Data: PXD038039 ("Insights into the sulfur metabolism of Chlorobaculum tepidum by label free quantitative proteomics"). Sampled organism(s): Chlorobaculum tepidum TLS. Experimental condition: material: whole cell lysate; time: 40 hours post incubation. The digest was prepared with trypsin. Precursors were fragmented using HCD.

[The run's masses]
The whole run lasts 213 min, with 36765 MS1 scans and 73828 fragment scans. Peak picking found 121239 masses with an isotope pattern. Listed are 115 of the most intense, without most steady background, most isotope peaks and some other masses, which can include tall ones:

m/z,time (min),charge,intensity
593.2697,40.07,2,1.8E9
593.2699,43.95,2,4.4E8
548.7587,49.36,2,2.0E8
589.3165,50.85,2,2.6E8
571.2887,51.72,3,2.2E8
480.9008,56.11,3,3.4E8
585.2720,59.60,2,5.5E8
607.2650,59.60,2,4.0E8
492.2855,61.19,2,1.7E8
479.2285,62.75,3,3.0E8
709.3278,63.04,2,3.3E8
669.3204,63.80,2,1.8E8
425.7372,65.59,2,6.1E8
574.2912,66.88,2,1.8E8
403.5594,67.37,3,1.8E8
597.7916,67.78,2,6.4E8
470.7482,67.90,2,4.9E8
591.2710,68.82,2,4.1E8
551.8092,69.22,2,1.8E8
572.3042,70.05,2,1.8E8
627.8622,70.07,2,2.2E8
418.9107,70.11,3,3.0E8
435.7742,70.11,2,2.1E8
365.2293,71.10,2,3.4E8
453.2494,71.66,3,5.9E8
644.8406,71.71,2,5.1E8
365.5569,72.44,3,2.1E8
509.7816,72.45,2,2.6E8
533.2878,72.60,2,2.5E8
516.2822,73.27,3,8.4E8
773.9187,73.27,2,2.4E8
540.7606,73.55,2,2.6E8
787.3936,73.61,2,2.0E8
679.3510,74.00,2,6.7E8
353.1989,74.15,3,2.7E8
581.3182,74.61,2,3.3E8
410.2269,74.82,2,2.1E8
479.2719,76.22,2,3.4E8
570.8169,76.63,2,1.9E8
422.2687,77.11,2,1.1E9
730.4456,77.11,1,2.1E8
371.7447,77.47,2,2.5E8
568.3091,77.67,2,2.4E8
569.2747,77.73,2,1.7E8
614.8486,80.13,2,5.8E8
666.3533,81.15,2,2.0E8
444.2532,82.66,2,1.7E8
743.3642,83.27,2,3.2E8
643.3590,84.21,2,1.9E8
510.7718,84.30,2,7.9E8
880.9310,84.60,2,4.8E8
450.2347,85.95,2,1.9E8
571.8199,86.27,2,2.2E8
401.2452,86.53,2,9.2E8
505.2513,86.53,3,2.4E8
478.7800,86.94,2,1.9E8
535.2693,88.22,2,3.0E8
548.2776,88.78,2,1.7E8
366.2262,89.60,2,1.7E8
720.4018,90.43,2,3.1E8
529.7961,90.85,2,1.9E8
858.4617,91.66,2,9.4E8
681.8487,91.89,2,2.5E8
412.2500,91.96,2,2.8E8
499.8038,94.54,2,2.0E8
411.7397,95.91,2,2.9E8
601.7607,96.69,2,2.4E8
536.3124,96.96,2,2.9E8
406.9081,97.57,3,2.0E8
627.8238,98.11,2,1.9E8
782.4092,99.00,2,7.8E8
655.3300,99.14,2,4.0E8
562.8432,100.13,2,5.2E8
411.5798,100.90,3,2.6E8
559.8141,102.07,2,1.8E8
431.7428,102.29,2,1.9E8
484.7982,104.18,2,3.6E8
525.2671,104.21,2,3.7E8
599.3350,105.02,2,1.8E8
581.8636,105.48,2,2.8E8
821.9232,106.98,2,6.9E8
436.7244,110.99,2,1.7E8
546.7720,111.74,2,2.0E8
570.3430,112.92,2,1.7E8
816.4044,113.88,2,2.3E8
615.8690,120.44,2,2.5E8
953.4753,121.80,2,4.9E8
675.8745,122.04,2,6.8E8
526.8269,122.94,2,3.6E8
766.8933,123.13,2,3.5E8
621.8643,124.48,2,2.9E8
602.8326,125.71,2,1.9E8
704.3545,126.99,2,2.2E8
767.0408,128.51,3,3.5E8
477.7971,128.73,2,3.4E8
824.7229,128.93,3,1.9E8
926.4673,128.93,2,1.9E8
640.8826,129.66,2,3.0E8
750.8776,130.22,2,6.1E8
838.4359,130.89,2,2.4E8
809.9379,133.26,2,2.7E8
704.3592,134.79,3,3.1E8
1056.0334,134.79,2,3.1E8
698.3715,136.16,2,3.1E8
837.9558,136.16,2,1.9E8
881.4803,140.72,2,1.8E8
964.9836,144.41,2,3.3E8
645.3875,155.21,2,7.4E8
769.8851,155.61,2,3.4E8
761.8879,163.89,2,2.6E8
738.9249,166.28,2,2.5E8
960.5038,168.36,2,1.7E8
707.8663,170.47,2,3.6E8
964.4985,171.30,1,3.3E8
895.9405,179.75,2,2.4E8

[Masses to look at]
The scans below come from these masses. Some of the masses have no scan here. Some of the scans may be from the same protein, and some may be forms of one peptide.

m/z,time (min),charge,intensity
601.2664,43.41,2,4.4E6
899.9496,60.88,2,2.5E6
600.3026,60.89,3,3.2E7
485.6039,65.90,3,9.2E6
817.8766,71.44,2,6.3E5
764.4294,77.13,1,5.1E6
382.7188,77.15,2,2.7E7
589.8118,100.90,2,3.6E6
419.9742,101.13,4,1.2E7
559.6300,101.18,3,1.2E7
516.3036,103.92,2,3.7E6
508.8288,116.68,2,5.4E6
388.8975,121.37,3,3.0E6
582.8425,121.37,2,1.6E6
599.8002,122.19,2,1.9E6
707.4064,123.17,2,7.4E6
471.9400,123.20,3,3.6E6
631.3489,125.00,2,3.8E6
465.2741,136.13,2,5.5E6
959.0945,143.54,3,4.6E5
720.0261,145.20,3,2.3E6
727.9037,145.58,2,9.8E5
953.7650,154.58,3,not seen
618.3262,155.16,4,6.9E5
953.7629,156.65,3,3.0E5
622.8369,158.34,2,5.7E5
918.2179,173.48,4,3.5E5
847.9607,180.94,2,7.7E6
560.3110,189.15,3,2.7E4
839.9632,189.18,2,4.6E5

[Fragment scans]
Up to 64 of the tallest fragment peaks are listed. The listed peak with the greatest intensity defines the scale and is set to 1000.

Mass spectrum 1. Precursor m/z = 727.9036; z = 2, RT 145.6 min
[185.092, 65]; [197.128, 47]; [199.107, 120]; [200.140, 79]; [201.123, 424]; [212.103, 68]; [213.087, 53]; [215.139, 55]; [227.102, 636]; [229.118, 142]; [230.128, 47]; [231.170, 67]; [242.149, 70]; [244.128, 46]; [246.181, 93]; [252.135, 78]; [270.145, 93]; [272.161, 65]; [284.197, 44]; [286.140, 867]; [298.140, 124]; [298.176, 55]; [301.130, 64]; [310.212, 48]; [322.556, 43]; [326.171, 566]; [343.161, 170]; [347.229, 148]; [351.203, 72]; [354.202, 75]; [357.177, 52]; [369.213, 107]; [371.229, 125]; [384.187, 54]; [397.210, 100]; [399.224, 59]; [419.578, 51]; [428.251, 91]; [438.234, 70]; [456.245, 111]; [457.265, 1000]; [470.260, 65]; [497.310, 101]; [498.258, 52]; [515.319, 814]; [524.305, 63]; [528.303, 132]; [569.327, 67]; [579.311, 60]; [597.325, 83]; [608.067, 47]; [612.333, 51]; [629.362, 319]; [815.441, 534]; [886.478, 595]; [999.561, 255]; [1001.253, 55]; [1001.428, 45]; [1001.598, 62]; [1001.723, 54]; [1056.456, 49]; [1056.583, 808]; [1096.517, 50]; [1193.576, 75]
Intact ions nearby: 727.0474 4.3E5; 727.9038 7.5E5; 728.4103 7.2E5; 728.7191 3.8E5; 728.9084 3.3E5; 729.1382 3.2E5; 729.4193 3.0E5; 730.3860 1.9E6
Candidates:
  GIDIGLAWNPATVK	secure, 99%
Source protein: Endonuclease/exonuclease/phosphatase domain-containing protein (CT0957, Q8KDT7)
Peaks accounted for:
- 201.123: internal-TV
- 212.103: internal-NP
- 229.118: internal-ID
- 242.149: internal-GLA
- 246.181: y2
- 252.135: internal-PAT-H2O
- 270.145: internal-PAT
- 272.161: internal-ATV
- 284.197: internal-IGL
- 286.140: b3
- 301.130: internal-WN
- 347.229: y3
- 369.213: internal-PATV
- 371.229: a4
- 384.187: internal-NPAT
- 399.224: b4
- 428.251: a5
- 438.234: b5-H2O
- 456.245: b5
- 497.310: y5-H2O
- 515.319: y5
- 569.327: b6
- 612.333: y6-NH3
- 629.362: y6
- 815.441: y7
- 886.478: y8
- 999.561: y9
- 1056.583: y10

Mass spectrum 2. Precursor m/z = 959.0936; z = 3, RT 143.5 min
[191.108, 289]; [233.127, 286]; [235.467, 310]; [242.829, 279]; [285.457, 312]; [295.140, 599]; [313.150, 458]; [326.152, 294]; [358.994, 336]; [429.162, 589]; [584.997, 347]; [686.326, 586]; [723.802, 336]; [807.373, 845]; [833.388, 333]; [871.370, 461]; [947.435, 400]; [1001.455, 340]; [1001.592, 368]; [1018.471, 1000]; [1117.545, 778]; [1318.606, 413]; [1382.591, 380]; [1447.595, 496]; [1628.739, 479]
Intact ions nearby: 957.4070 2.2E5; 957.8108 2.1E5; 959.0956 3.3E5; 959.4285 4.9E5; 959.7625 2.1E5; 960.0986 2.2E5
Candidates:
  NTVSHFFNAVPSQPTDDFPADM(+15.99)M(+15.99)FK	probable, 90%
Source protein: Protoporphyrinogen oxidase, putative (CT1898, Q8KB91)
Peaks accounted for:
- 295.140: internal-PSQ-H2O
- 313.150: internal-PSQ
- 429.162: internal-PTDD
- 686.326: b6
- 723.802: y12^2
- 807.373: y7-CH4SO
- 833.388: b7
- 871.370: y7
- 947.435: b8
- 1001.455: b9-NH3
- 1018.471: b9
- 1117.545: b10
- 1382.591: y12-CH4SO

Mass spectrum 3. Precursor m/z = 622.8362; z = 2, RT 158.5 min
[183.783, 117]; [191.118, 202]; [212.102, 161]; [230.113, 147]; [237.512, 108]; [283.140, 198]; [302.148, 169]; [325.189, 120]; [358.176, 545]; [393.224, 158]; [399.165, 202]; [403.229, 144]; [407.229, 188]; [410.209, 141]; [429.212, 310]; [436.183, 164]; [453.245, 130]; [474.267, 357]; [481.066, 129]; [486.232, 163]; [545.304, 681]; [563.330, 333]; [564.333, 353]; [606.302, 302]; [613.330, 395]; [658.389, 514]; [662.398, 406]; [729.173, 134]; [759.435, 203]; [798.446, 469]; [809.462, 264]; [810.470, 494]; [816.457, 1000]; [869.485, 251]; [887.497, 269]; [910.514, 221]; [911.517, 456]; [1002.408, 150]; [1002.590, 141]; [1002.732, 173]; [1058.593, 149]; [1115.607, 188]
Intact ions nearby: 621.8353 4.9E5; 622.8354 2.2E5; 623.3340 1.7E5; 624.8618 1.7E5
Candidates:
  (-17.03)-QVFAGTLAALDR	secure, 99%
Source protein: Endonuclease/exonuclease/phosphatase domain-containing protein (CT0957, Q8KDT7)
Peaks accounted for:
- 212.102: internal-AGT-H2O
- 230.113: internal-AGT
- 358.176: b3
- 403.229: y3
- 429.212: b4
- 474.267: y4
- 486.232: b5
- 545.304: y5
- 658.389: y6
- 759.435: y7
- 798.446: y8-H2O
- 816.457: y8
- 869.485: y9-H2O
- 887.497: y9
Another precursor seems to contribute: QGFTFVGIAFR [z=2] - y3 393.224, y5 563.330, y6 662.398, y7 809.462, y8 910.514

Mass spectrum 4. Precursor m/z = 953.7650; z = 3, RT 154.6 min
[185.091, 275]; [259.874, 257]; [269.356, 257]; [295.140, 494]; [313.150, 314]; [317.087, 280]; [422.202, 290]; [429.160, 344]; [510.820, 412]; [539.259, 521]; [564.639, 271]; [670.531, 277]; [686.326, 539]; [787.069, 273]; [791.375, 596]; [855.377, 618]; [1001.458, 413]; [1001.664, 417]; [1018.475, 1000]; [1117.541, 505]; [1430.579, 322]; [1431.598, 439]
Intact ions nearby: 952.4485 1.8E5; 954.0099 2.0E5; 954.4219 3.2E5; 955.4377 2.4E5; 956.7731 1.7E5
Candidates:
  NTVSHFFNAVPSQPTDDFPADM(+15.99)MFK	uncertain, 45%
  NTVSHFFNAVPSQPTDDFPADMM(+15.99)FK	uncertain, 45%
Too few site-determining ions to place the modification firmly.
Source protein: Protoporphyrinogen oxidase, putative (CT1898, Q8KB91)
Fragments explained for the leading candidate:
- 185.091: internal-PS
- 295.140: internal-PSQ-H2O
- 313.150: internal-PSQ
- 429.160: internal-PTDD
- 539.259: b5
- 686.326: b6
- 791.375: y7-CH4SO
- 855.377: y7
- 1001.458: b9-NH3
- 1018.475: b9
- 1117.541: b10

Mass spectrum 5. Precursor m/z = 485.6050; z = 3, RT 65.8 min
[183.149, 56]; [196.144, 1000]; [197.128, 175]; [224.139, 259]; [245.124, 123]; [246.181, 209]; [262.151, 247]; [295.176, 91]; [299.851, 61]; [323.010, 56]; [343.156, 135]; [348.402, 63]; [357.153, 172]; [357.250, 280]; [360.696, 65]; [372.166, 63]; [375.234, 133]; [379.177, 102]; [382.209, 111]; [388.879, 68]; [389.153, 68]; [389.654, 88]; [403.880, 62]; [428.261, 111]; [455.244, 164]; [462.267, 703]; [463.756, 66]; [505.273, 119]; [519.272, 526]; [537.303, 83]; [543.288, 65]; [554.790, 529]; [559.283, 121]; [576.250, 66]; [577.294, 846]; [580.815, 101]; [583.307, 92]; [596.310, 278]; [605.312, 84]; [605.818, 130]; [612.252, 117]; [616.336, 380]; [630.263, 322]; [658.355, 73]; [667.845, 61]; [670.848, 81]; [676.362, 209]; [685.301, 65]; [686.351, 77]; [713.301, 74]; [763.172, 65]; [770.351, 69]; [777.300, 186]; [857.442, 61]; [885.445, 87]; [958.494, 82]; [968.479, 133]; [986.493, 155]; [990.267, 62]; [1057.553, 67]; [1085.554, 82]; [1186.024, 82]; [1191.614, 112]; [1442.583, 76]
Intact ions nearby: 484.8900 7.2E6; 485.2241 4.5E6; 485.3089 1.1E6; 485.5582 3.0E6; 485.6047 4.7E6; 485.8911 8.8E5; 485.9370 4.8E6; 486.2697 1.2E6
Candidates:
  GIDIGLAWNPATVK	uncertain, 60%
  something else	uncertain, 40%
Source protein: Endonuclease/exonuclease/phosphatase domain-containing protein (CT0957, Q8KDT7), if the peptide is right
Peaks accounted for:
- 246.181: y2
- 1191.614: b12-H2O
Another precursor seems to contribute: FSHGGSGM(+15.99)VDSISR [z=3] - y2 262.151, b3 372.166, y3 375.234, y4 462.267, y5 577.294, b7 630.263, y6 676.362, b8 777.300

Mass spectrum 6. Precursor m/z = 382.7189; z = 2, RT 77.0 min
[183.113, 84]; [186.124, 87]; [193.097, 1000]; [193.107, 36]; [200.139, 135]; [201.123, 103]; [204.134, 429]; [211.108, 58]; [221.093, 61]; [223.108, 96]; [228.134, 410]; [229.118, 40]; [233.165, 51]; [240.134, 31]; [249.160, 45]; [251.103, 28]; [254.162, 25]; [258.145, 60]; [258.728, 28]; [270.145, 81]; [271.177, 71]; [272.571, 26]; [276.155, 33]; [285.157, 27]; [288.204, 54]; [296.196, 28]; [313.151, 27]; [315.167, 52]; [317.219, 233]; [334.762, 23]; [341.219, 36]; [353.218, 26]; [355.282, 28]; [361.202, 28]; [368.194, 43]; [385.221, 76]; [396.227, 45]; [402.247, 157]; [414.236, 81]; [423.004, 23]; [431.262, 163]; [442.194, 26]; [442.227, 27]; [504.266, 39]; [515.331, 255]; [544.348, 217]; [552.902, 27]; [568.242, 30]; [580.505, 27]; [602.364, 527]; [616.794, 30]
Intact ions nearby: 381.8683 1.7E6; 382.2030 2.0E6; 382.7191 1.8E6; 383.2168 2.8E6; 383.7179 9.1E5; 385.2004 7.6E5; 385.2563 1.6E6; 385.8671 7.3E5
Candidates:
  GYLNLGK	probable, 95%
Source protein: TPR domain protein (CT1837, Q8KBF0)
Peaks accounted for:
- 186.124: y2-H2O
- 193.097: a2
- 200.139: internal-LN-CO
- 204.134: y2
- 221.093: b2
- 228.134: internal-LN
- 285.157: internal-NLG
- 317.219: y3
- 341.219: internal-LNL
- 414.236: y4-NH3
- 431.262: y4
- 544.348: y5

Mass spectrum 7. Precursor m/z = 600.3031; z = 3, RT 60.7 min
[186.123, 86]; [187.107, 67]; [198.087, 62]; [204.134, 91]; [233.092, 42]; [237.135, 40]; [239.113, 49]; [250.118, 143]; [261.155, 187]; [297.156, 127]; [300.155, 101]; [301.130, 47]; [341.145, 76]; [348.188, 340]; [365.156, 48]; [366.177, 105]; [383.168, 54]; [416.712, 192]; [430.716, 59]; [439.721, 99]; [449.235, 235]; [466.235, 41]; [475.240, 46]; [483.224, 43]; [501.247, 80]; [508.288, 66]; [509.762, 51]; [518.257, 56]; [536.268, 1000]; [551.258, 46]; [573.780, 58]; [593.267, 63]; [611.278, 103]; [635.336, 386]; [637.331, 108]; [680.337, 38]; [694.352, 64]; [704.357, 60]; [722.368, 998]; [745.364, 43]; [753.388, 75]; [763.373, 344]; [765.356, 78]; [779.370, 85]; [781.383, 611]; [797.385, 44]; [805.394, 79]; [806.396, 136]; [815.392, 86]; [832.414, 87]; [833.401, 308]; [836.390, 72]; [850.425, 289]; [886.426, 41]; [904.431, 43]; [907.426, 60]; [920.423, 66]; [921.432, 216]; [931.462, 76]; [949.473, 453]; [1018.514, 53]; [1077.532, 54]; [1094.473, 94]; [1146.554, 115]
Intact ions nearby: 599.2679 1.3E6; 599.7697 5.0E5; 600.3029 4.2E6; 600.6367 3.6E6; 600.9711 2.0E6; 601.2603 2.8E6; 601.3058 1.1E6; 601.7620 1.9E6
Candidates:
  GIEVHTGSPAQSVSTSGGK	secure, 99%
Source protein: Protoporphyrinogen oxidase, putative (CT1898, Q8KB91)
Peaks accounted for:
- 186.123: y2-H2O
- 187.107: y2-NH3
- 204.134: y2
- 237.135: internal-VH
- 239.113: internal-HT
- 261.155: y3
- 297.156: internal-PAQ
- 300.155: b3
- 348.188: y4
- 366.177: internal-EVH
- 383.168: internal-HTGS
- 416.712: y9-H2O^2
- 430.716: b9-H2O^2
- 439.721: b9^2
- 449.235: y5
- 466.235: b10-H2O^2
- 475.240: b10^2
- 501.247: y11-NH3^2
- 509.762: y11^2
- 518.257: y6-H2O
- 536.268: y6
- 573.780: b12-H2O^2
- 635.336: y7
- 637.331: b6
- 694.352: b7
- 704.357: y8-H2O
- 722.368: y8
- 753.388: a8
- 763.373: b8-H2O
- 781.383: b8
- 832.414: y9-H2O
- 833.401: y9-NH3
- 850.425: y9
- 904.431: y10-NH3
- 931.462: b10-H2O
- 949.473: b10
- 1018.514: y11
- 1077.532: b11
- 1146.554: b12-H2O

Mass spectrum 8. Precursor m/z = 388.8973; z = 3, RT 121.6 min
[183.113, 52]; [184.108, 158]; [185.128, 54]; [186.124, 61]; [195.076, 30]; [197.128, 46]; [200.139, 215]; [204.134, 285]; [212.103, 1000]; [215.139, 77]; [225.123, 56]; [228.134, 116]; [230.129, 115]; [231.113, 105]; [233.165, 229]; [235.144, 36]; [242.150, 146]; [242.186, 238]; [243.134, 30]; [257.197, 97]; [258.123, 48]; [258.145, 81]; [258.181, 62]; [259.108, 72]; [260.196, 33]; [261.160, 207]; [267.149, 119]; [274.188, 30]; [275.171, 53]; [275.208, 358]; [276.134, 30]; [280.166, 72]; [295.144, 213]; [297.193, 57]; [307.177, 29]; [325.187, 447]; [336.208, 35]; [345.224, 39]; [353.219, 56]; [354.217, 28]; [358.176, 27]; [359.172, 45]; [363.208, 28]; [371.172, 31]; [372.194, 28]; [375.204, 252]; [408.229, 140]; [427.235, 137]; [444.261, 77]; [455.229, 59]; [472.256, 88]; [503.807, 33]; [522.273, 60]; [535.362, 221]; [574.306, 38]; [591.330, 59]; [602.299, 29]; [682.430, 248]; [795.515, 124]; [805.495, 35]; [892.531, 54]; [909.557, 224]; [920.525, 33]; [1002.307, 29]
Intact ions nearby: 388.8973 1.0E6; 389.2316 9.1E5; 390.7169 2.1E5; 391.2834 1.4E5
Candidates:
  SAPNLFFLKK	secure, 99%
Source protein: Protoporphyrinogen oxidase, putative (CT1898, Q8KB91)
Peaks accounted for:
- 228.134: a3
- 257.197: y2-H2O
- 258.181: y2-NH3
- 275.208: y2
- 336.208: y8^3
- 503.807: y8^2
- 535.362: y4
- 682.430: y5
- 795.515: y6
- 892.531: y7-NH3
- 909.557: y7

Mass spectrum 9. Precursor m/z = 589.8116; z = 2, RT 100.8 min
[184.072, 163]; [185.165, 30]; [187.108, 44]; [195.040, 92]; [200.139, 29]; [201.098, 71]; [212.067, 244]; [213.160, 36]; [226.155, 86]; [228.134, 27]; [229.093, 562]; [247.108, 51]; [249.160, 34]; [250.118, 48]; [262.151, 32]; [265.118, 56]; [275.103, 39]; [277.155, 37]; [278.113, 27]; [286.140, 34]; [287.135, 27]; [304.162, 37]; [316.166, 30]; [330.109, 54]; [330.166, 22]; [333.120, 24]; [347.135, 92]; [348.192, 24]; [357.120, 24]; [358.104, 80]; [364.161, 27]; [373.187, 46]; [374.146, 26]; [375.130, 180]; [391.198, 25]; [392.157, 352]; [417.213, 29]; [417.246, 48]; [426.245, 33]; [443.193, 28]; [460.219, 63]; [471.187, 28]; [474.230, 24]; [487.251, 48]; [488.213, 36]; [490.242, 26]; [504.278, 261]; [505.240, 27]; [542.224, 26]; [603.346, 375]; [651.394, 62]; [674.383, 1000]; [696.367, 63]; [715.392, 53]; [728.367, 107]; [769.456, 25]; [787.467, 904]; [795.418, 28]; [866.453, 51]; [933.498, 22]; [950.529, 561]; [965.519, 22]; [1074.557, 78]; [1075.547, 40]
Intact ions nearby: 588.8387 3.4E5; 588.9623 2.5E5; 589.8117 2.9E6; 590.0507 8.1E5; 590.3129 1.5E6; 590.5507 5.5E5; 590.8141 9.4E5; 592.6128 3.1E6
Candidates:
  NNYLAVSLER	secure, 99%
Source protein: TPR domain protein (CT1837, Q8KBF0)
Peaks accounted for:
- 187.108: internal-VS
- 201.098: a2
- 212.067: b2-NH3
- 229.093: b2
- 249.160: internal-YL-CO
- 250.118: internal-NY-CO
- 277.155: internal-YL
- 278.113: internal-NY
- 287.135: y2-NH3
- 304.162: y2
- 330.166: internal-SLE
- 348.192: internal-YLA
- 364.161: a3
- 374.146: b3-H2O
- 375.130: b3-NH3
- 391.198: internal-NYL
- 392.157: b3
- 417.246: y3
- 487.251: y4-NH3
- 488.213: b4-NH3
- 504.278: y4
- 505.240: b4
- 603.346: y5
- 674.383: y6
- 769.456: y7-H2O
- 787.467: y7
- 933.498: y8-NH3
- 950.529: y8

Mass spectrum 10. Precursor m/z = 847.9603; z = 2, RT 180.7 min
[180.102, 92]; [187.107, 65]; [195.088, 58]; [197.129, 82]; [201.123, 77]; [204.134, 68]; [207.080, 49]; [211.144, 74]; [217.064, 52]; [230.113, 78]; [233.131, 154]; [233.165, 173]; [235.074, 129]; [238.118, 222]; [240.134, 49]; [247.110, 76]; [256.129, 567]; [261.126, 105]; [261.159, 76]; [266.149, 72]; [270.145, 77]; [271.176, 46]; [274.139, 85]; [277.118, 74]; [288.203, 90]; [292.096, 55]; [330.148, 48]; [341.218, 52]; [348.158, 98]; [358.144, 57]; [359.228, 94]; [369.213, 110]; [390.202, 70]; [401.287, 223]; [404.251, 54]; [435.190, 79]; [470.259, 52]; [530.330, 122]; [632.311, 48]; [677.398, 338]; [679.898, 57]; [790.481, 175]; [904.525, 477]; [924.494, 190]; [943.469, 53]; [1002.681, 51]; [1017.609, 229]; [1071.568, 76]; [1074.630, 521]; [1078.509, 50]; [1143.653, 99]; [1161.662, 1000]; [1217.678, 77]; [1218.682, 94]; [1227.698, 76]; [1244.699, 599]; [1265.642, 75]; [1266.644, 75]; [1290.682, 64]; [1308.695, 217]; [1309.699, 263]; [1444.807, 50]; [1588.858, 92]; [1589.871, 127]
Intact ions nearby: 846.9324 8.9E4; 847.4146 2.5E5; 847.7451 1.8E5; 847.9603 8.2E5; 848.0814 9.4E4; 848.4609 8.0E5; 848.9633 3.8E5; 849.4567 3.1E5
Candidates:
  VSSIM(+15.99)SGLNIFELLR	secure, 99%
Source protein: Protoporphyrinogen oxidase, putative (CT1898, Q8KB91)
Peaks accounted for:
- 187.107: b2
- 201.123: internal-SI
- 207.080: internal-M(+15.99)S-CO
- 217.064: internal-M(+15.99)S-H2O
- 233.165: internal-IF-CO
- 235.074: internal-M(+15.99)S
- 256.129: b3-H2O
- 261.159: internal-IF
- 271.176: y2-NH3
- 274.139: b3
- 277.118: internal-FE
- 288.203: y2
- 292.096: internal-M(+15.99)SG
- 341.218: internal-LNI
- 369.213: b4-H2O
- 390.202: internal-IFE
- 401.287: y3
- 435.190: internal-SSIM(+15.99)
- 470.259: b5-CH4SO
- 530.330: y4
- 677.398: y5
- 790.481: y6
- 904.525: y7
- 1017.609: y8
- 1074.630: y9
- 1143.653: y10-H2O
- 1161.662: y10
- 1244.699: y11-CH4SO
- 1290.682: y11-H2O
- 1308.695: y11
- 1309.699: y11 13C
- 1444.807: y13-CH4SO
Another precursor seems to contribute: M(+15.99)LSNYTQVPLIGHFPFIASFSR [z=3] - b2 261.126, b3 348.158, y8 924.494, y9 1071.568, y11 1265.642, y14 1588.858

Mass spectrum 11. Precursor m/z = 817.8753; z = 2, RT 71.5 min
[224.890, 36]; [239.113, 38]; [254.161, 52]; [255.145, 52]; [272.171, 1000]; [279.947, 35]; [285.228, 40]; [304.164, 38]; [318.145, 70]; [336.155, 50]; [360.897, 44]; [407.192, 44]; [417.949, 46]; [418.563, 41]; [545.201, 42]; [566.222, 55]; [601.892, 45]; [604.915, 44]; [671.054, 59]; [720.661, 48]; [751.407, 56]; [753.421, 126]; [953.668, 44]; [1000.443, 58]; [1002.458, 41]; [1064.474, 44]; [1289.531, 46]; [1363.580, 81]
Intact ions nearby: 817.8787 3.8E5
Candidates:
  ATYAIDYHESPDPR	probable, 90%
Source protein: Endonuclease/exonuclease/phosphatase domain-containing protein (CT0957, Q8KDT7)
Peaks accounted for:
- 254.161: y2-H2O
- 255.145: y2-NH3
- 272.171: y2
- 318.145: b3-H2O
- 336.155: b3
- 407.192: b4
- 545.201: internal-DYHE
- 1000.443: y8
- 1064.474: b9
- 1363.580: b12

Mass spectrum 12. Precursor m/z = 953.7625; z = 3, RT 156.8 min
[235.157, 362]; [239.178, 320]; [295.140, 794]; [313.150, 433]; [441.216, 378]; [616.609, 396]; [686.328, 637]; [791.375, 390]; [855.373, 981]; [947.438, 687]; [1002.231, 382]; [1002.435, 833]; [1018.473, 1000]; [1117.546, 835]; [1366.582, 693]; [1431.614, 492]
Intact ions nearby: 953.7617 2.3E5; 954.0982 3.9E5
Relative to scan 2, the neutral mass is about 15.99 Da lighter. The peaks in common include scan 2's b6, b8, b9 and b10. Moved by the same mass: scan 2's y7 to 855.373.
Candidates:
  NTVSHFFNAVPSQPTDDFPADMM(+15.99)FK	favoured, 70%
  NTVSHFFNAVPSQPTDDFPADM(+15.99)MFK	outside chance, 20%
Too few site-determining ions to place the modification firmly.
Source protein: Protoporphyrinogen oxidase, putative (CT1898, Q8KB91)
Fragments explained for the leading candidate:
- 295.140: internal-PSQ-H2O
- 313.150: internal-PSQ
- 441.216: y3
- 686.328: b6
- 791.375: y7-CH4SO
- 855.373: y7
- 947.438: b8
- 1002.435: y8
- 1018.473: b9
- 1117.546: b10

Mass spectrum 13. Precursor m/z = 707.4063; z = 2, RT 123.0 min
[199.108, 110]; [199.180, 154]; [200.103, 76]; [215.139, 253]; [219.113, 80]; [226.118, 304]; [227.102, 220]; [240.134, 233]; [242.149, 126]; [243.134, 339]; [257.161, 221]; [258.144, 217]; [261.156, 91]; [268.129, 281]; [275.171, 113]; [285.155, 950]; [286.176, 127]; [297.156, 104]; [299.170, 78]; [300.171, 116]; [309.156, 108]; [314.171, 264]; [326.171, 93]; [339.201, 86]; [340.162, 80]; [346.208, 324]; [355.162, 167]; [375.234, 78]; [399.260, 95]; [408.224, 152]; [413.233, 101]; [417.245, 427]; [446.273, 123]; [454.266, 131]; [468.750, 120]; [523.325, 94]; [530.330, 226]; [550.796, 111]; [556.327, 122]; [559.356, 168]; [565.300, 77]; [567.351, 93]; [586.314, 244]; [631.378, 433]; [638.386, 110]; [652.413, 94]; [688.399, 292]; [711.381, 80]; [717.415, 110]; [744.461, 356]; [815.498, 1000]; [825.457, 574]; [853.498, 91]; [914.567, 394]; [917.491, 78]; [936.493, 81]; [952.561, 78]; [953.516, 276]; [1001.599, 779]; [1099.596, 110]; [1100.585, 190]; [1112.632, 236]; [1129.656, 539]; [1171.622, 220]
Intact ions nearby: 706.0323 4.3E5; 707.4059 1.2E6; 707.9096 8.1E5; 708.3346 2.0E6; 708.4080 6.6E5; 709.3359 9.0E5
Candidates:
  NGLQSVALTIAAQK	secure, 99%
Source protein: Protoporphyrinogen oxidase, putative (CT1898, Q8KB91)
Peaks accounted for:
- 200.103: internal-AQ
- 215.139: internal-LT
- 242.149: internal-LQ
- 257.161: a3
- 258.144: y2-NH3
- 268.129: b3-NH3
- 275.171: y2
- 285.155: b3
- 286.176: internal-ALT
- 299.170: internal-GLQ
- 346.208: y3
- 399.260: internal-ALTI
- 417.245: y4
- 530.330: y5
- 556.327: y11-H2O^2
- 631.378: y6
- 744.461: y7
- 815.498: y8
- 914.567: y9
- 1001.599: y10
- 1112.632: y11-NH3
- 1129.656: y11

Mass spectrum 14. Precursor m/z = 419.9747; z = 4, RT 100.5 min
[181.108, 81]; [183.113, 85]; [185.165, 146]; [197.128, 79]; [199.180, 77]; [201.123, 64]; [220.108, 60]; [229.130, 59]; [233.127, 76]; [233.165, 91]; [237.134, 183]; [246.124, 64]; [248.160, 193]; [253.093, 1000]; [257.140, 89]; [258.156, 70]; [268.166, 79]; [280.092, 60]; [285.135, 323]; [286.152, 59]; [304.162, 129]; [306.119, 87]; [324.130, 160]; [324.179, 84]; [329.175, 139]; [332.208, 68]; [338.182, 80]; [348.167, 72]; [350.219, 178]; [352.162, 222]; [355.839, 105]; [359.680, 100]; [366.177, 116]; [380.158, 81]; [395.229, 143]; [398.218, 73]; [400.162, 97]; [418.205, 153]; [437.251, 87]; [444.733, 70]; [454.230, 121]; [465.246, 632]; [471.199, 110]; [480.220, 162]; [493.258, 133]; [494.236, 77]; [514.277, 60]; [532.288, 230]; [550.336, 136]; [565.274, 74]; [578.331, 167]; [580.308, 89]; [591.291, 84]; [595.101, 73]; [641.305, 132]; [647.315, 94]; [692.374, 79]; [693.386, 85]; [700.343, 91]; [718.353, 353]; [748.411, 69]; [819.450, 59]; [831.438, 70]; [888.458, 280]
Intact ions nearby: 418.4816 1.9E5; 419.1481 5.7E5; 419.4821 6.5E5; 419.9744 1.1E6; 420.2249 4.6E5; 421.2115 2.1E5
Candidates:
  LVHDINPGLADHFTK	secure, 99%
Source protein: Protoporphyrinogen oxidase, putative (CT1898, Q8KB91)
Peaks accounted for:
- 185.165: a2
- 233.127: b4^2
- 248.160: y2
- 268.166: internal-PGL
- 324.130: internal-ADH
- 329.175: y9^3
- 332.208: b3-H2O
- 350.219: b3
- 352.162: internal-VHD
- 359.680: y6^2
- 366.177: internal-HDI
- 395.229: y3
- 400.162: internal-DHF
- 437.251: a4
- 444.733: y8^2
- 454.230: internal-PGLAD
- 465.246: b4
- 471.199: internal-ADHF
- 480.220: internal-HDIN
- 493.258: y9^2
- 514.277: y4-H2O
- 532.288: y4
- 550.336: a5
- 578.331: b5
- 591.291: internal-PGLADH
- 647.315: y5
- 692.374: b6
- 700.343: y6-H2O
- 718.353: y6
- 831.438: y7
- 888.458: y8

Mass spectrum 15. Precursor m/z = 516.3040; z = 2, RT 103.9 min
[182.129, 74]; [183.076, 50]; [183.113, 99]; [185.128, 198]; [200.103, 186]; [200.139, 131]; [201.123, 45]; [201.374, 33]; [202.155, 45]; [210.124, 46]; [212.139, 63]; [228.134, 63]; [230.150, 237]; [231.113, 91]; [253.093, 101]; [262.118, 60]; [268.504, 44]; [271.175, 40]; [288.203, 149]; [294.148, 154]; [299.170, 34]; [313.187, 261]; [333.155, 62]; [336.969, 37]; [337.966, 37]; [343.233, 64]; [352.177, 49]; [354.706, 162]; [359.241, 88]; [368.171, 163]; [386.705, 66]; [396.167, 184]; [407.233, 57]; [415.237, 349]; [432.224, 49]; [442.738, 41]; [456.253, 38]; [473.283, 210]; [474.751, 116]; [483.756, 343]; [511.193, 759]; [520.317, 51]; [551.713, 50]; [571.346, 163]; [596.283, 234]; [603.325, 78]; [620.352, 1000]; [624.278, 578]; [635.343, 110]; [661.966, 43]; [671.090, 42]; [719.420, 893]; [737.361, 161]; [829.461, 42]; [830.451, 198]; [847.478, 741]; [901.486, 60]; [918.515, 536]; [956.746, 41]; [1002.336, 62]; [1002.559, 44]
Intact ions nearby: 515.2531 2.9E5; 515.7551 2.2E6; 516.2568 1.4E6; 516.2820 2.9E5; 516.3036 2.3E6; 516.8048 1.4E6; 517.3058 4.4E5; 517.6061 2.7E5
Candidates:
  IAQVFNAIR	secure, 99%
Source protein: Endonuclease/exonuclease/phosphatase domain-containing protein (CT0957, Q8KDT7)
Peaks accounted for:
- 185.128: b2
- 200.103: internal-AQ
- 200.139: internal-QV-CO
- 228.134: internal-QV
- 262.118: internal-FN
- 271.175: y2-NH3
- 288.203: y2
- 299.170: internal-AQV
- 313.187: b3
- 333.155: internal-FNA
- 359.241: y3
- 432.224: internal-VFNA
- 456.253: y4-NH3
- 473.283: y4
- 603.325: y5-NH3
- 620.352: y5
- 719.420: y6
- 830.451: y7-NH3
- 847.478: y7
- 901.486: y8-NH3
- 918.515: y8

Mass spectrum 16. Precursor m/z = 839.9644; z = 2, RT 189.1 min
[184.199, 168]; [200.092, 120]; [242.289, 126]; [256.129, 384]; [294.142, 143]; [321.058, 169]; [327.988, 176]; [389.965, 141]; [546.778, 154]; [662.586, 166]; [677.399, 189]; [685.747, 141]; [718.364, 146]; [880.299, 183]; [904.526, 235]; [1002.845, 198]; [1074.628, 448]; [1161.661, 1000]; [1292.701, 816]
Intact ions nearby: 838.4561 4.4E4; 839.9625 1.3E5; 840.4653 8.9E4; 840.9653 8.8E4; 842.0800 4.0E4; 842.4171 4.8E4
Against scan 10, the neutral mass is about 15.99 Da lighter. Recurring here: that scan's y5, y7, y9 and y10. Moved by the same mass: that scan's y11 to 1292.701.
Candidates:
  VSSIMSGLNIFELLR	probable, 90%
Source protein: Protoporphyrinogen oxidase, putative (CT1898, Q8KB91)
Peaks accounted for:
- 256.129: b3-H2O
- 677.399: y5
- 904.526: y7
- 1074.628: y9
- 1161.661: y10
- 1292.701: y11

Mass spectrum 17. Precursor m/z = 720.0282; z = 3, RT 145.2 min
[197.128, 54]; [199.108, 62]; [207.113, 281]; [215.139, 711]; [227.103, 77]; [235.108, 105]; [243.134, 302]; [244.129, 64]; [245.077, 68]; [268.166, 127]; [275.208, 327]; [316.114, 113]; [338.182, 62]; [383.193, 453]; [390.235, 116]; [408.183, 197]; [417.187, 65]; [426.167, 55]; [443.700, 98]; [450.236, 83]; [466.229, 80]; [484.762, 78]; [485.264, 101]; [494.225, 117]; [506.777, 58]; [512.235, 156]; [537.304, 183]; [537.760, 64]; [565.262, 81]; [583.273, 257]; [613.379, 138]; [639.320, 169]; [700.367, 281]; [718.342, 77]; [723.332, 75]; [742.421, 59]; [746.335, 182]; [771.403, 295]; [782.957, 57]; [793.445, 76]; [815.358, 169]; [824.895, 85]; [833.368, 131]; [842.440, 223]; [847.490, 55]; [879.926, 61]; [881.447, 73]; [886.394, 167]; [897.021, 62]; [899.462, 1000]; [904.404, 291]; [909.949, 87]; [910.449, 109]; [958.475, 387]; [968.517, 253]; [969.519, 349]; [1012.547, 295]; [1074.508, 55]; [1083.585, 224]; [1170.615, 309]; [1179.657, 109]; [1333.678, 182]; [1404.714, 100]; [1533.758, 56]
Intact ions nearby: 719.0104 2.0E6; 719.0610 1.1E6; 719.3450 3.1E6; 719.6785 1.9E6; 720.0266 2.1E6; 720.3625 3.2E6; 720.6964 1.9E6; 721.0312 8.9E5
Candidates:
  LEPGLDEAYSALGAAYFDKK	secure, 99%
Source protein: TPR domain protein (CT1837, Q8KBF0)
Peaks accounted for:
- 199.108: internal-EP-CO
- 207.113: internal-AY-CO
- 215.139: a2
- 227.103: internal-EP
- 235.108: internal-AY
- 243.134: b2
- 244.129: internal-DK
- 245.077: internal-DE
- 268.166: internal-PGL
- 275.208: y2
- 316.114: internal-DEA
- 383.193: internal-PGLD
- 390.235: y3
- 426.167: internal-YFD
- 450.236: y8^2
- 506.777: y9^2
- 512.235: internal-PGLDE
- 537.304: y4
- 583.273: internal-PGLDEA
- 639.320: y18^3
- 700.367: y5
- 771.403: y6
- 824.895: y15^2
- 842.440: y7
- 881.447: y16^2
- 899.462: y8
- 909.949: y17^2
- 910.449: y17^2 13C
- 958.475: y18^2
- 1012.547: y9
- 1083.585: y10
- 1170.615: y11
- 1333.678: y12
- 1404.714: y13
- 1533.758: y14

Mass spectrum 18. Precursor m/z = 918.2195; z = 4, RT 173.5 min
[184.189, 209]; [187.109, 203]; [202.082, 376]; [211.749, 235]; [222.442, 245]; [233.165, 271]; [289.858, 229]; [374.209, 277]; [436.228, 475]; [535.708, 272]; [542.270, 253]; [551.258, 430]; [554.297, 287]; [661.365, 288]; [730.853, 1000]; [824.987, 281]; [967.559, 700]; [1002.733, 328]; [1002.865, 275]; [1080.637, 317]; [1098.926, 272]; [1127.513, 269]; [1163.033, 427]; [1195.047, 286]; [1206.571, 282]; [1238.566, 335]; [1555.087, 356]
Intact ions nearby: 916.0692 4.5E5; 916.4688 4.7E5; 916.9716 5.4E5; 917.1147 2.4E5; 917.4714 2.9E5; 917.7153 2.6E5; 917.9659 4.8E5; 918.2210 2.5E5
Candidates:
  SNVSLKPVAAIISPNDIFFSM(+15.99)VSRDTVPDDNFR as its M+2 isotope	outside chance, 30%
  SNVSLKPVAAIISPN(+0.98)DIFFSM(+15.99)VSRDTVPDDNFR as its M+1 isotope	outside chance, 25%
  something else	uncertain, 45%
A deamidated peptide is hard to tell from a heavier isotope of the unmodified one.
Source protein: Protoporphyrinogen oxidase, putative (CT1898, Q8KB91), if the peptide is right
Fragments explained for the leading candidate:
- 202.082: b2
- 436.228: y3
- 551.258: y4
- 967.559: b10
- 1080.637: b11

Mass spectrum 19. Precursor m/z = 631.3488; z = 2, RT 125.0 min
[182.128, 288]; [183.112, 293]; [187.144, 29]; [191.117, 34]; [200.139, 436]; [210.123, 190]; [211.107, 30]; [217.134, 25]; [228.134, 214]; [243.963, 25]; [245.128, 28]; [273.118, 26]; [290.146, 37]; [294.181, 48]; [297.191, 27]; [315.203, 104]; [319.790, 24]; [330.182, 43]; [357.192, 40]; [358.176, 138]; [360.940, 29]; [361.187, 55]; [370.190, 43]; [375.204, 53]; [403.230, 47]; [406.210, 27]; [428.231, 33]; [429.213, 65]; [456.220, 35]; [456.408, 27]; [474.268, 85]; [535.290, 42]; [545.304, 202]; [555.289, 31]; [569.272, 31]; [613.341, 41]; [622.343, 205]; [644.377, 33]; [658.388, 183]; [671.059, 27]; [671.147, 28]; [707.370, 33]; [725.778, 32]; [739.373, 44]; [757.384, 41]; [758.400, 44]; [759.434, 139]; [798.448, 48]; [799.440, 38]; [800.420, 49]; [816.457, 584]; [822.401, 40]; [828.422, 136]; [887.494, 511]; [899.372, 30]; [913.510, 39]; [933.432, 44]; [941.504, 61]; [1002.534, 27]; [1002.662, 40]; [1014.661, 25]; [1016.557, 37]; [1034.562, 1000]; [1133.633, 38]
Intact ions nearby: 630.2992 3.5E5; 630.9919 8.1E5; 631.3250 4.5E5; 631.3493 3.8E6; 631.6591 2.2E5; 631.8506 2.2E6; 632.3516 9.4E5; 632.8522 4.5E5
Relative to scan 3, this peptide measures about 17.03 Da heavier. Shared peaks include that scan's y3, y4, y5, y6, y7, y8 and y9. Moved by the same mass: that scan's b3 to 375.204.
Candidates:
  QVFAGTLAALDR	secure, 99%
Source protein: Endonuclease/exonuclease/phosphatase domain-containing protein (CT0957, Q8KDT7)
Peaks accounted for:
- 200.139: a2
- 210.123: b2-H2O
- 211.107: b2-NH3
- 228.134: b2
- 273.118: y2-NH3
- 290.146: y2
- 357.192: b3-H2O
- 358.176: b3-NH3
- 375.204: b3
- 403.230: y3
- 428.231: b4-H2O
- 429.213: b4-NH3
- 474.268: y4
- 545.304: y5
- 622.343: precursor-H2O^2
- 658.388: y6
- 759.434: y7
- 798.448: y8-H2O
- 816.457: y8
- 887.494: y9
- 1016.557: y10-H2O
- 1034.562: y10
- 1133.633: y11
Another precursor seems to contribute: RPSDVTTAIQDATGM(+15.99)ALK [z=3] - b4 456.220, y5 535.290, b5 555.289, y7 707.370, b7 757.384, y8 822.401, b8 828.422, b9 941.504

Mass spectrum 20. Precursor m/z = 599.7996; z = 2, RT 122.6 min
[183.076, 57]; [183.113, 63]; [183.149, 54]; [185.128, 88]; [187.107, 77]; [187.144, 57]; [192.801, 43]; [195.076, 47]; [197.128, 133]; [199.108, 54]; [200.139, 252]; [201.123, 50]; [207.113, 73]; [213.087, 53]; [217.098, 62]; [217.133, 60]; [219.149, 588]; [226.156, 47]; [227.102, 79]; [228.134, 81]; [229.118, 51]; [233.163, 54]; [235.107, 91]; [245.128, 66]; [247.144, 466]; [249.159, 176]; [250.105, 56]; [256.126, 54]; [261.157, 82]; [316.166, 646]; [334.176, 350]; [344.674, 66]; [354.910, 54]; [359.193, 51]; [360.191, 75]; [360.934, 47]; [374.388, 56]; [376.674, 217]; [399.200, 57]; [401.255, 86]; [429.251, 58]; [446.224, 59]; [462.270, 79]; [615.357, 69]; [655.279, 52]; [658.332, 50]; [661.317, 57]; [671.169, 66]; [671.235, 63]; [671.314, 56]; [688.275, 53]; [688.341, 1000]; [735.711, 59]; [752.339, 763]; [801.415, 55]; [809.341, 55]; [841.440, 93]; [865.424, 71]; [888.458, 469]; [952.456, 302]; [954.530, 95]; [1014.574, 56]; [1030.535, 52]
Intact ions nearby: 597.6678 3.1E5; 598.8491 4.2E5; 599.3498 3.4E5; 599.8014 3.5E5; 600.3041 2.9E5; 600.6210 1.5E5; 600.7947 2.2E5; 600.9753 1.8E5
Candidates:
  VFSIPAM(+15.99)FDR	secure, 99%
Source protein: Endonuclease/exonuclease/phosphatase domain-containing protein (CT0957, Q8KDT7)
Peaks accounted for:
- 183.113: internal-SI-H2O
- 201.123: internal-SI
- 207.113: internal-FS-CO
- 217.098: internal-FS-H2O
- 219.149: a2
- 235.107: internal-FS
- 247.144: b2
- 316.166: b3-H2O
- 334.176: b3
- 344.674: y6-CH4SO^2
- 376.674: y6^2
- 429.251: b4-H2O
- 688.341: y6-CH4SO
- 752.339: y6
- 865.424: y7
- 888.458: y8-CH4SO
- 952.456: y8

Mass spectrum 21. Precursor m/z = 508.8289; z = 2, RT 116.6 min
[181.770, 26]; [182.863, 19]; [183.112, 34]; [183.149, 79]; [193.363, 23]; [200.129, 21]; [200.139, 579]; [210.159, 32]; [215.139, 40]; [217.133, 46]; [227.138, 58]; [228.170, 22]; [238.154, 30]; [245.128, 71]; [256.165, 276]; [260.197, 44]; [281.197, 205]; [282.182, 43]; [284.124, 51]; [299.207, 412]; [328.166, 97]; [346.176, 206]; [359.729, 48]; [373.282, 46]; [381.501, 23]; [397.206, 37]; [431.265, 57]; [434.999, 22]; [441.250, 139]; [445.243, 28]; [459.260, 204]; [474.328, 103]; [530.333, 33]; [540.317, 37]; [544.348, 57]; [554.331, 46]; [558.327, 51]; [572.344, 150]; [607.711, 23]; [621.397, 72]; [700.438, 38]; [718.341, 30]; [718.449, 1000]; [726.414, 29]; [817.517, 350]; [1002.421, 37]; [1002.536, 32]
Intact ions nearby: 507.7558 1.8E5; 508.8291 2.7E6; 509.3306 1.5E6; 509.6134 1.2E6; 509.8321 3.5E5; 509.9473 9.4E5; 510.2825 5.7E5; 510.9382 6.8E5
Candidates:
  AKVPFTLLK	secure, 99%
Source protein: Protoporphyrinogen oxidase, putative (CT1898, Q8KB91)
Peaks accounted for:
- 183.112: b2-NH3
- 200.139: b2
- 215.139: internal-TL
- 217.133: internal-PF-CO
- 228.170: internal-KV
- 245.128: internal-PF
- 260.197: y2
- 281.197: b3-H2O
- 282.182: b3-NH3
- 299.207: b3
- 328.166: internal-PFT-H2O
- 346.176: internal-PFT
- 359.729: y6^2
- 373.282: y3
- 445.243: internal-VPFT
- 459.260: internal-PFTL
- 474.328: y4
- 572.344: internal-PFTLL
- 621.397: y5
- 700.438: y6-H2O
- 718.449: y6
- 817.517: y7

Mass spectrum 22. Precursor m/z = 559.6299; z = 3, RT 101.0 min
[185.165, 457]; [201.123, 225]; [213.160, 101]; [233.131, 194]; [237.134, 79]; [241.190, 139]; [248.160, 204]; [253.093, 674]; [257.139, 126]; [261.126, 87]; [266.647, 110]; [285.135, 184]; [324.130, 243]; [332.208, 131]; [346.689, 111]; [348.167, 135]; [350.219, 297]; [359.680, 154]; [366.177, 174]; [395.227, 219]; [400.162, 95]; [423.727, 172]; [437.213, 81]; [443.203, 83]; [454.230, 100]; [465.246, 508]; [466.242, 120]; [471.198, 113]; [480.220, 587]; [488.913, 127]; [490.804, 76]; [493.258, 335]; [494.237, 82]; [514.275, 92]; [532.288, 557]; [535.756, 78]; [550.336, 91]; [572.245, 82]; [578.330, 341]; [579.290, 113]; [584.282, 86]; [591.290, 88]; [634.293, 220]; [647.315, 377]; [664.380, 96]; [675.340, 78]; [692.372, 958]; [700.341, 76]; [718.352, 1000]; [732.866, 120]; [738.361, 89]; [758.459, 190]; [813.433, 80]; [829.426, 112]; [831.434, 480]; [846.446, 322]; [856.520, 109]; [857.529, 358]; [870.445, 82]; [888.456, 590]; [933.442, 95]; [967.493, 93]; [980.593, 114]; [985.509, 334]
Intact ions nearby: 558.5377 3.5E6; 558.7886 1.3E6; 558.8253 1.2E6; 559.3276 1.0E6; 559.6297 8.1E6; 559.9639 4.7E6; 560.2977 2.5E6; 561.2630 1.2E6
The same neutral mass as scan 14, at another charge. Recurring here: scan 14's y3, y4, y5, y6, y6^2, y7, y8 and y9^2.
Candidates:
  LVHDINPGLADHFTK	secure, 99%
Source protein: Protoporphyrinogen oxidase, putative (CT1898, Q8KB91)
Peaks accounted for:
- 185.165: a2
- 213.160: b2
- 237.134: internal-VH
- 248.160: y2
- 253.093: internal-HD
- 257.139: internal-HF-CO
- 266.647: y4^2
- 285.135: internal-HF
- 324.130: internal-ADH
- 332.208: b3-H2O
- 346.689: b6^2
- 350.219: b3
- 359.680: y6^2
- 366.177: internal-HDI
- 395.227: y3
- 400.162: internal-DHF
- 423.727: b8^2
- 437.213: internal-LADH
- 454.230: internal-PGLAD
- 465.246: b4
- 471.198: internal-ADHF
- 480.220: internal-HDIN
- 488.913: y13^3
- 493.258: y9^2
- 514.275: y4-H2O
- 532.288: y4
- 550.336: a5
- 578.330: b5
- 591.290: internal-PGLADH
- 647.315: y5
- 664.380: a6
- 675.340: b6-NH3
- 692.372: b6
- 700.341: y6-H2O
- 718.352: y6
- 732.866: y13^2
- 829.426: b8-NH3
- 831.434: y7
- 846.446: b8
- 870.445: y8-H2O
- 888.456: y8
- 967.493: y9-H2O
- 985.509: y9

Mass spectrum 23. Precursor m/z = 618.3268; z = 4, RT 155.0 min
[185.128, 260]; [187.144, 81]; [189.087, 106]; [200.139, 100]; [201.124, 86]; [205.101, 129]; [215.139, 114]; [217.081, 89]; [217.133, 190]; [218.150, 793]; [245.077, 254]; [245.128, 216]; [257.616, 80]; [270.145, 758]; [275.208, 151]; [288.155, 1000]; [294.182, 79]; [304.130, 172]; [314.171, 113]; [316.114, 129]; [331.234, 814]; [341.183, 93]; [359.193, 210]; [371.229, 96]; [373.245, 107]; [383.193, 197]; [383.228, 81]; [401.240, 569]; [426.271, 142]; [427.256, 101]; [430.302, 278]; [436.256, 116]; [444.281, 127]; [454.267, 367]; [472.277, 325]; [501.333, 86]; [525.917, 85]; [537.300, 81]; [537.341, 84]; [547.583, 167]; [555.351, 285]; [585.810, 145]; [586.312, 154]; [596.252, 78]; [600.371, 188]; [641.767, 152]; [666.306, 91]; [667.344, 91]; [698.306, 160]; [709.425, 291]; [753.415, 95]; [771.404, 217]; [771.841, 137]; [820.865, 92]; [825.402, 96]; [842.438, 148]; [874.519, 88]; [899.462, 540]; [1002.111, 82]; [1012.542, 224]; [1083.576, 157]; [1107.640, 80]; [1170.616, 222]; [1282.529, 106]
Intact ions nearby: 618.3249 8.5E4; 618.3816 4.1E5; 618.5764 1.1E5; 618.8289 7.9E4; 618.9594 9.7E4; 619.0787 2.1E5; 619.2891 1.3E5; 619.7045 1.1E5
Relative to scan 17, this peptide measures about 312.22 Da heavier. Shared peaks include scan 17's y2, y4, y6, y7, y8, y9, y10 and y11. Moved by the same mass: that scan's b2 to 555.351 (b5 here).
Candidates:
  AIKLEPGLDEAYSALGAAYFDKK	secure, 99%
Source protein: TPR domain protein (CT1837, Q8KBF0)
Peaks accounted for:
- 185.128: b2
- 275.208: y2
- 316.114: internal-DEA
- 371.229: internal-KLE
- 383.193: internal-PGLD
- 537.300: y4
- 537.341: b5-H2O
- 555.351: b5
- 585.810: y11^2
- 586.312: y11^2 13C
- 667.344: y12^2
- 709.425: b7
- 771.404: y6
- 842.438: y7
- 899.462: y8
- 1012.542: y9
- 1083.576: y10
- 1170.616: y11

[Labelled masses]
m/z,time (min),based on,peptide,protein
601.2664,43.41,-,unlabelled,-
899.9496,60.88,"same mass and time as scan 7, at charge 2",GIEVHTGSPAQSVSTSGGK,"Protoporphyrinogen oxidase, putative (Q8KB91)"
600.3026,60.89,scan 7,GIEVHTGSPAQSVSTSGGK,"Protoporphyrinogen oxidase, putative (Q8KB91)"
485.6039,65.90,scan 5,GIDIGLAWNPATVK (uncertain),"Endonuclease/exonuclease/phosphatase domain-containing protein (Q8KDT7), if the peptide is right"
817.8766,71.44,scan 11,ATYAIDYHESPDPR,Endonuclease/exonuclease/phosphatase domain-containing protein (Q8KDT7)
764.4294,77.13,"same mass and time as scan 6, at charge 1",GYLNLGK,TPR domain protein (Q8KBF0)
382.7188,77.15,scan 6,GYLNLGK,TPR domain protein (Q8KBF0)
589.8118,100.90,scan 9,NNYLAVSLER,TPR domain protein (Q8KBF0)
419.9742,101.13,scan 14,LVHDINPGLADHFTK,"Protoporphyrinogen oxidase, putative (Q8KB91)"
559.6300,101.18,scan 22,LVHDINPGLADHFTK,"Protoporphyrinogen oxidase, putative (Q8KB91)"
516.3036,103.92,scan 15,IAQVFNAIR,Endonuclease/exonuclease/phosphatase domain-containing protein (Q8KDT7)
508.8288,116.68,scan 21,AKVPFTLLK,"Protoporphyrinogen oxidase, putative (Q8KB91)"
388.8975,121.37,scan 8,SAPNLFFLKK,"Protoporphyrinogen oxidase, putative (Q8KB91)"
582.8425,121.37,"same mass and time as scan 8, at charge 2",SAPNLFFLKK,"Protoporphyrinogen oxidase, putative (Q8KB91)"
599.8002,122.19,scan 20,VFSIPAM(+15.99)FDR,Endonuclease/exonuclease/phosphatase domain-containing protein (Q8KDT7)
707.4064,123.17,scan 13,NGLQSVALTIAAQK,"Protoporphyrinogen oxidase, putative (Q8KB91)"
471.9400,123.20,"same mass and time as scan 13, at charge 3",NGLQSVALTIAAQK,"Protoporphyrinogen oxidase, putative (Q8KB91)"
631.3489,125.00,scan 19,QVFAGTLAALDR,Endonuclease/exonuclease/phosphatase domain-containing protein (Q8KDT7)
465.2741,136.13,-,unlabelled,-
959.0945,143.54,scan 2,NTVSHFFNAVPSQPTDDFPADM(+15.99)M(+15.99)FK,"Protoporphyrinogen oxidase, putative (Q8KB91)"
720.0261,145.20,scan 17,LEPGLDEAYSALGAAYFDKK,TPR domain protein (Q8KBF0)
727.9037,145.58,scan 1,GIDIGLAWNPATVK,Endonuclease/exonuclease/phosphatase domain-containing protein (Q8KDT7)
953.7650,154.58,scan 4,NTVSHFFNAVPSQPTDDFPADM(+15.99)MFK (site uncertain),"Protoporphyrinogen oxidase, putative (Q8KB91)"
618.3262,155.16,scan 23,AIKLEPGLDEAYSALGAAYFDKK,TPR domain protein (Q8KBF0)
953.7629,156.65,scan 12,NTVSHFFNAVPSQPTDDFPADMM(+15.99)FK (site uncertain),"Protoporphyrinogen oxidase, putative (Q8KB91)"
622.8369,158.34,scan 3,(-17.03)-QVFAGTLAALDR,Endonuclease/exonuclease/phosphatase domain-containing protein (Q8KDT7)
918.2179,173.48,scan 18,SNVSLKPVAAIISPNDIFFSM(+15.99)VSRDTVPDDNFR as its M+2 isotope (only a guess),"Protoporphyrinogen oxidase, putative (Q8KB91), if the peptide is right"
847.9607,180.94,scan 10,VSSIM(+15.99)SGLNIFELLR,"Protoporphyrinogen oxidase, putative (Q8KB91)"
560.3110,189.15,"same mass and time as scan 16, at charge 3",VSSIMSGLNIFELLR,"Protoporphyrinogen oxidase, putative (Q8KB91)"
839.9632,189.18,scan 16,VSSIMSGLNIFELLR,"Protoporphyrinogen oxidase, putative (Q8KB91)"

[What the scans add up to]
- Scans 1, 3, 11, 15, 19 and 20: 5 peptides of Endonuclease/exonuclease/phosphatase domain-containing protein (CT0957, Q8KDT7). These scans cover residues 77-85, 106-145 and 303-312 of its 344 residues. Scan 5 may belong here too.
- Scans 2, 4, 7, 8, 10, 12, 13, 14, 16, 21 and 22: 7 peptides of Protoporphyrinogen oxidase, putative (CT1898, Q8KB91). These scans cover residues 87-95, 99-123, 143-167, 183-215 and 243-257 of its 399 residues. Scan 18 may belong here too.
- Scans 6, 9, 17 and 23: 4 peptides of TPR domain protein (CT1837, Q8KBF0). These scans cover residues 14-20, 38-60 and 144-153 of its 165 residues.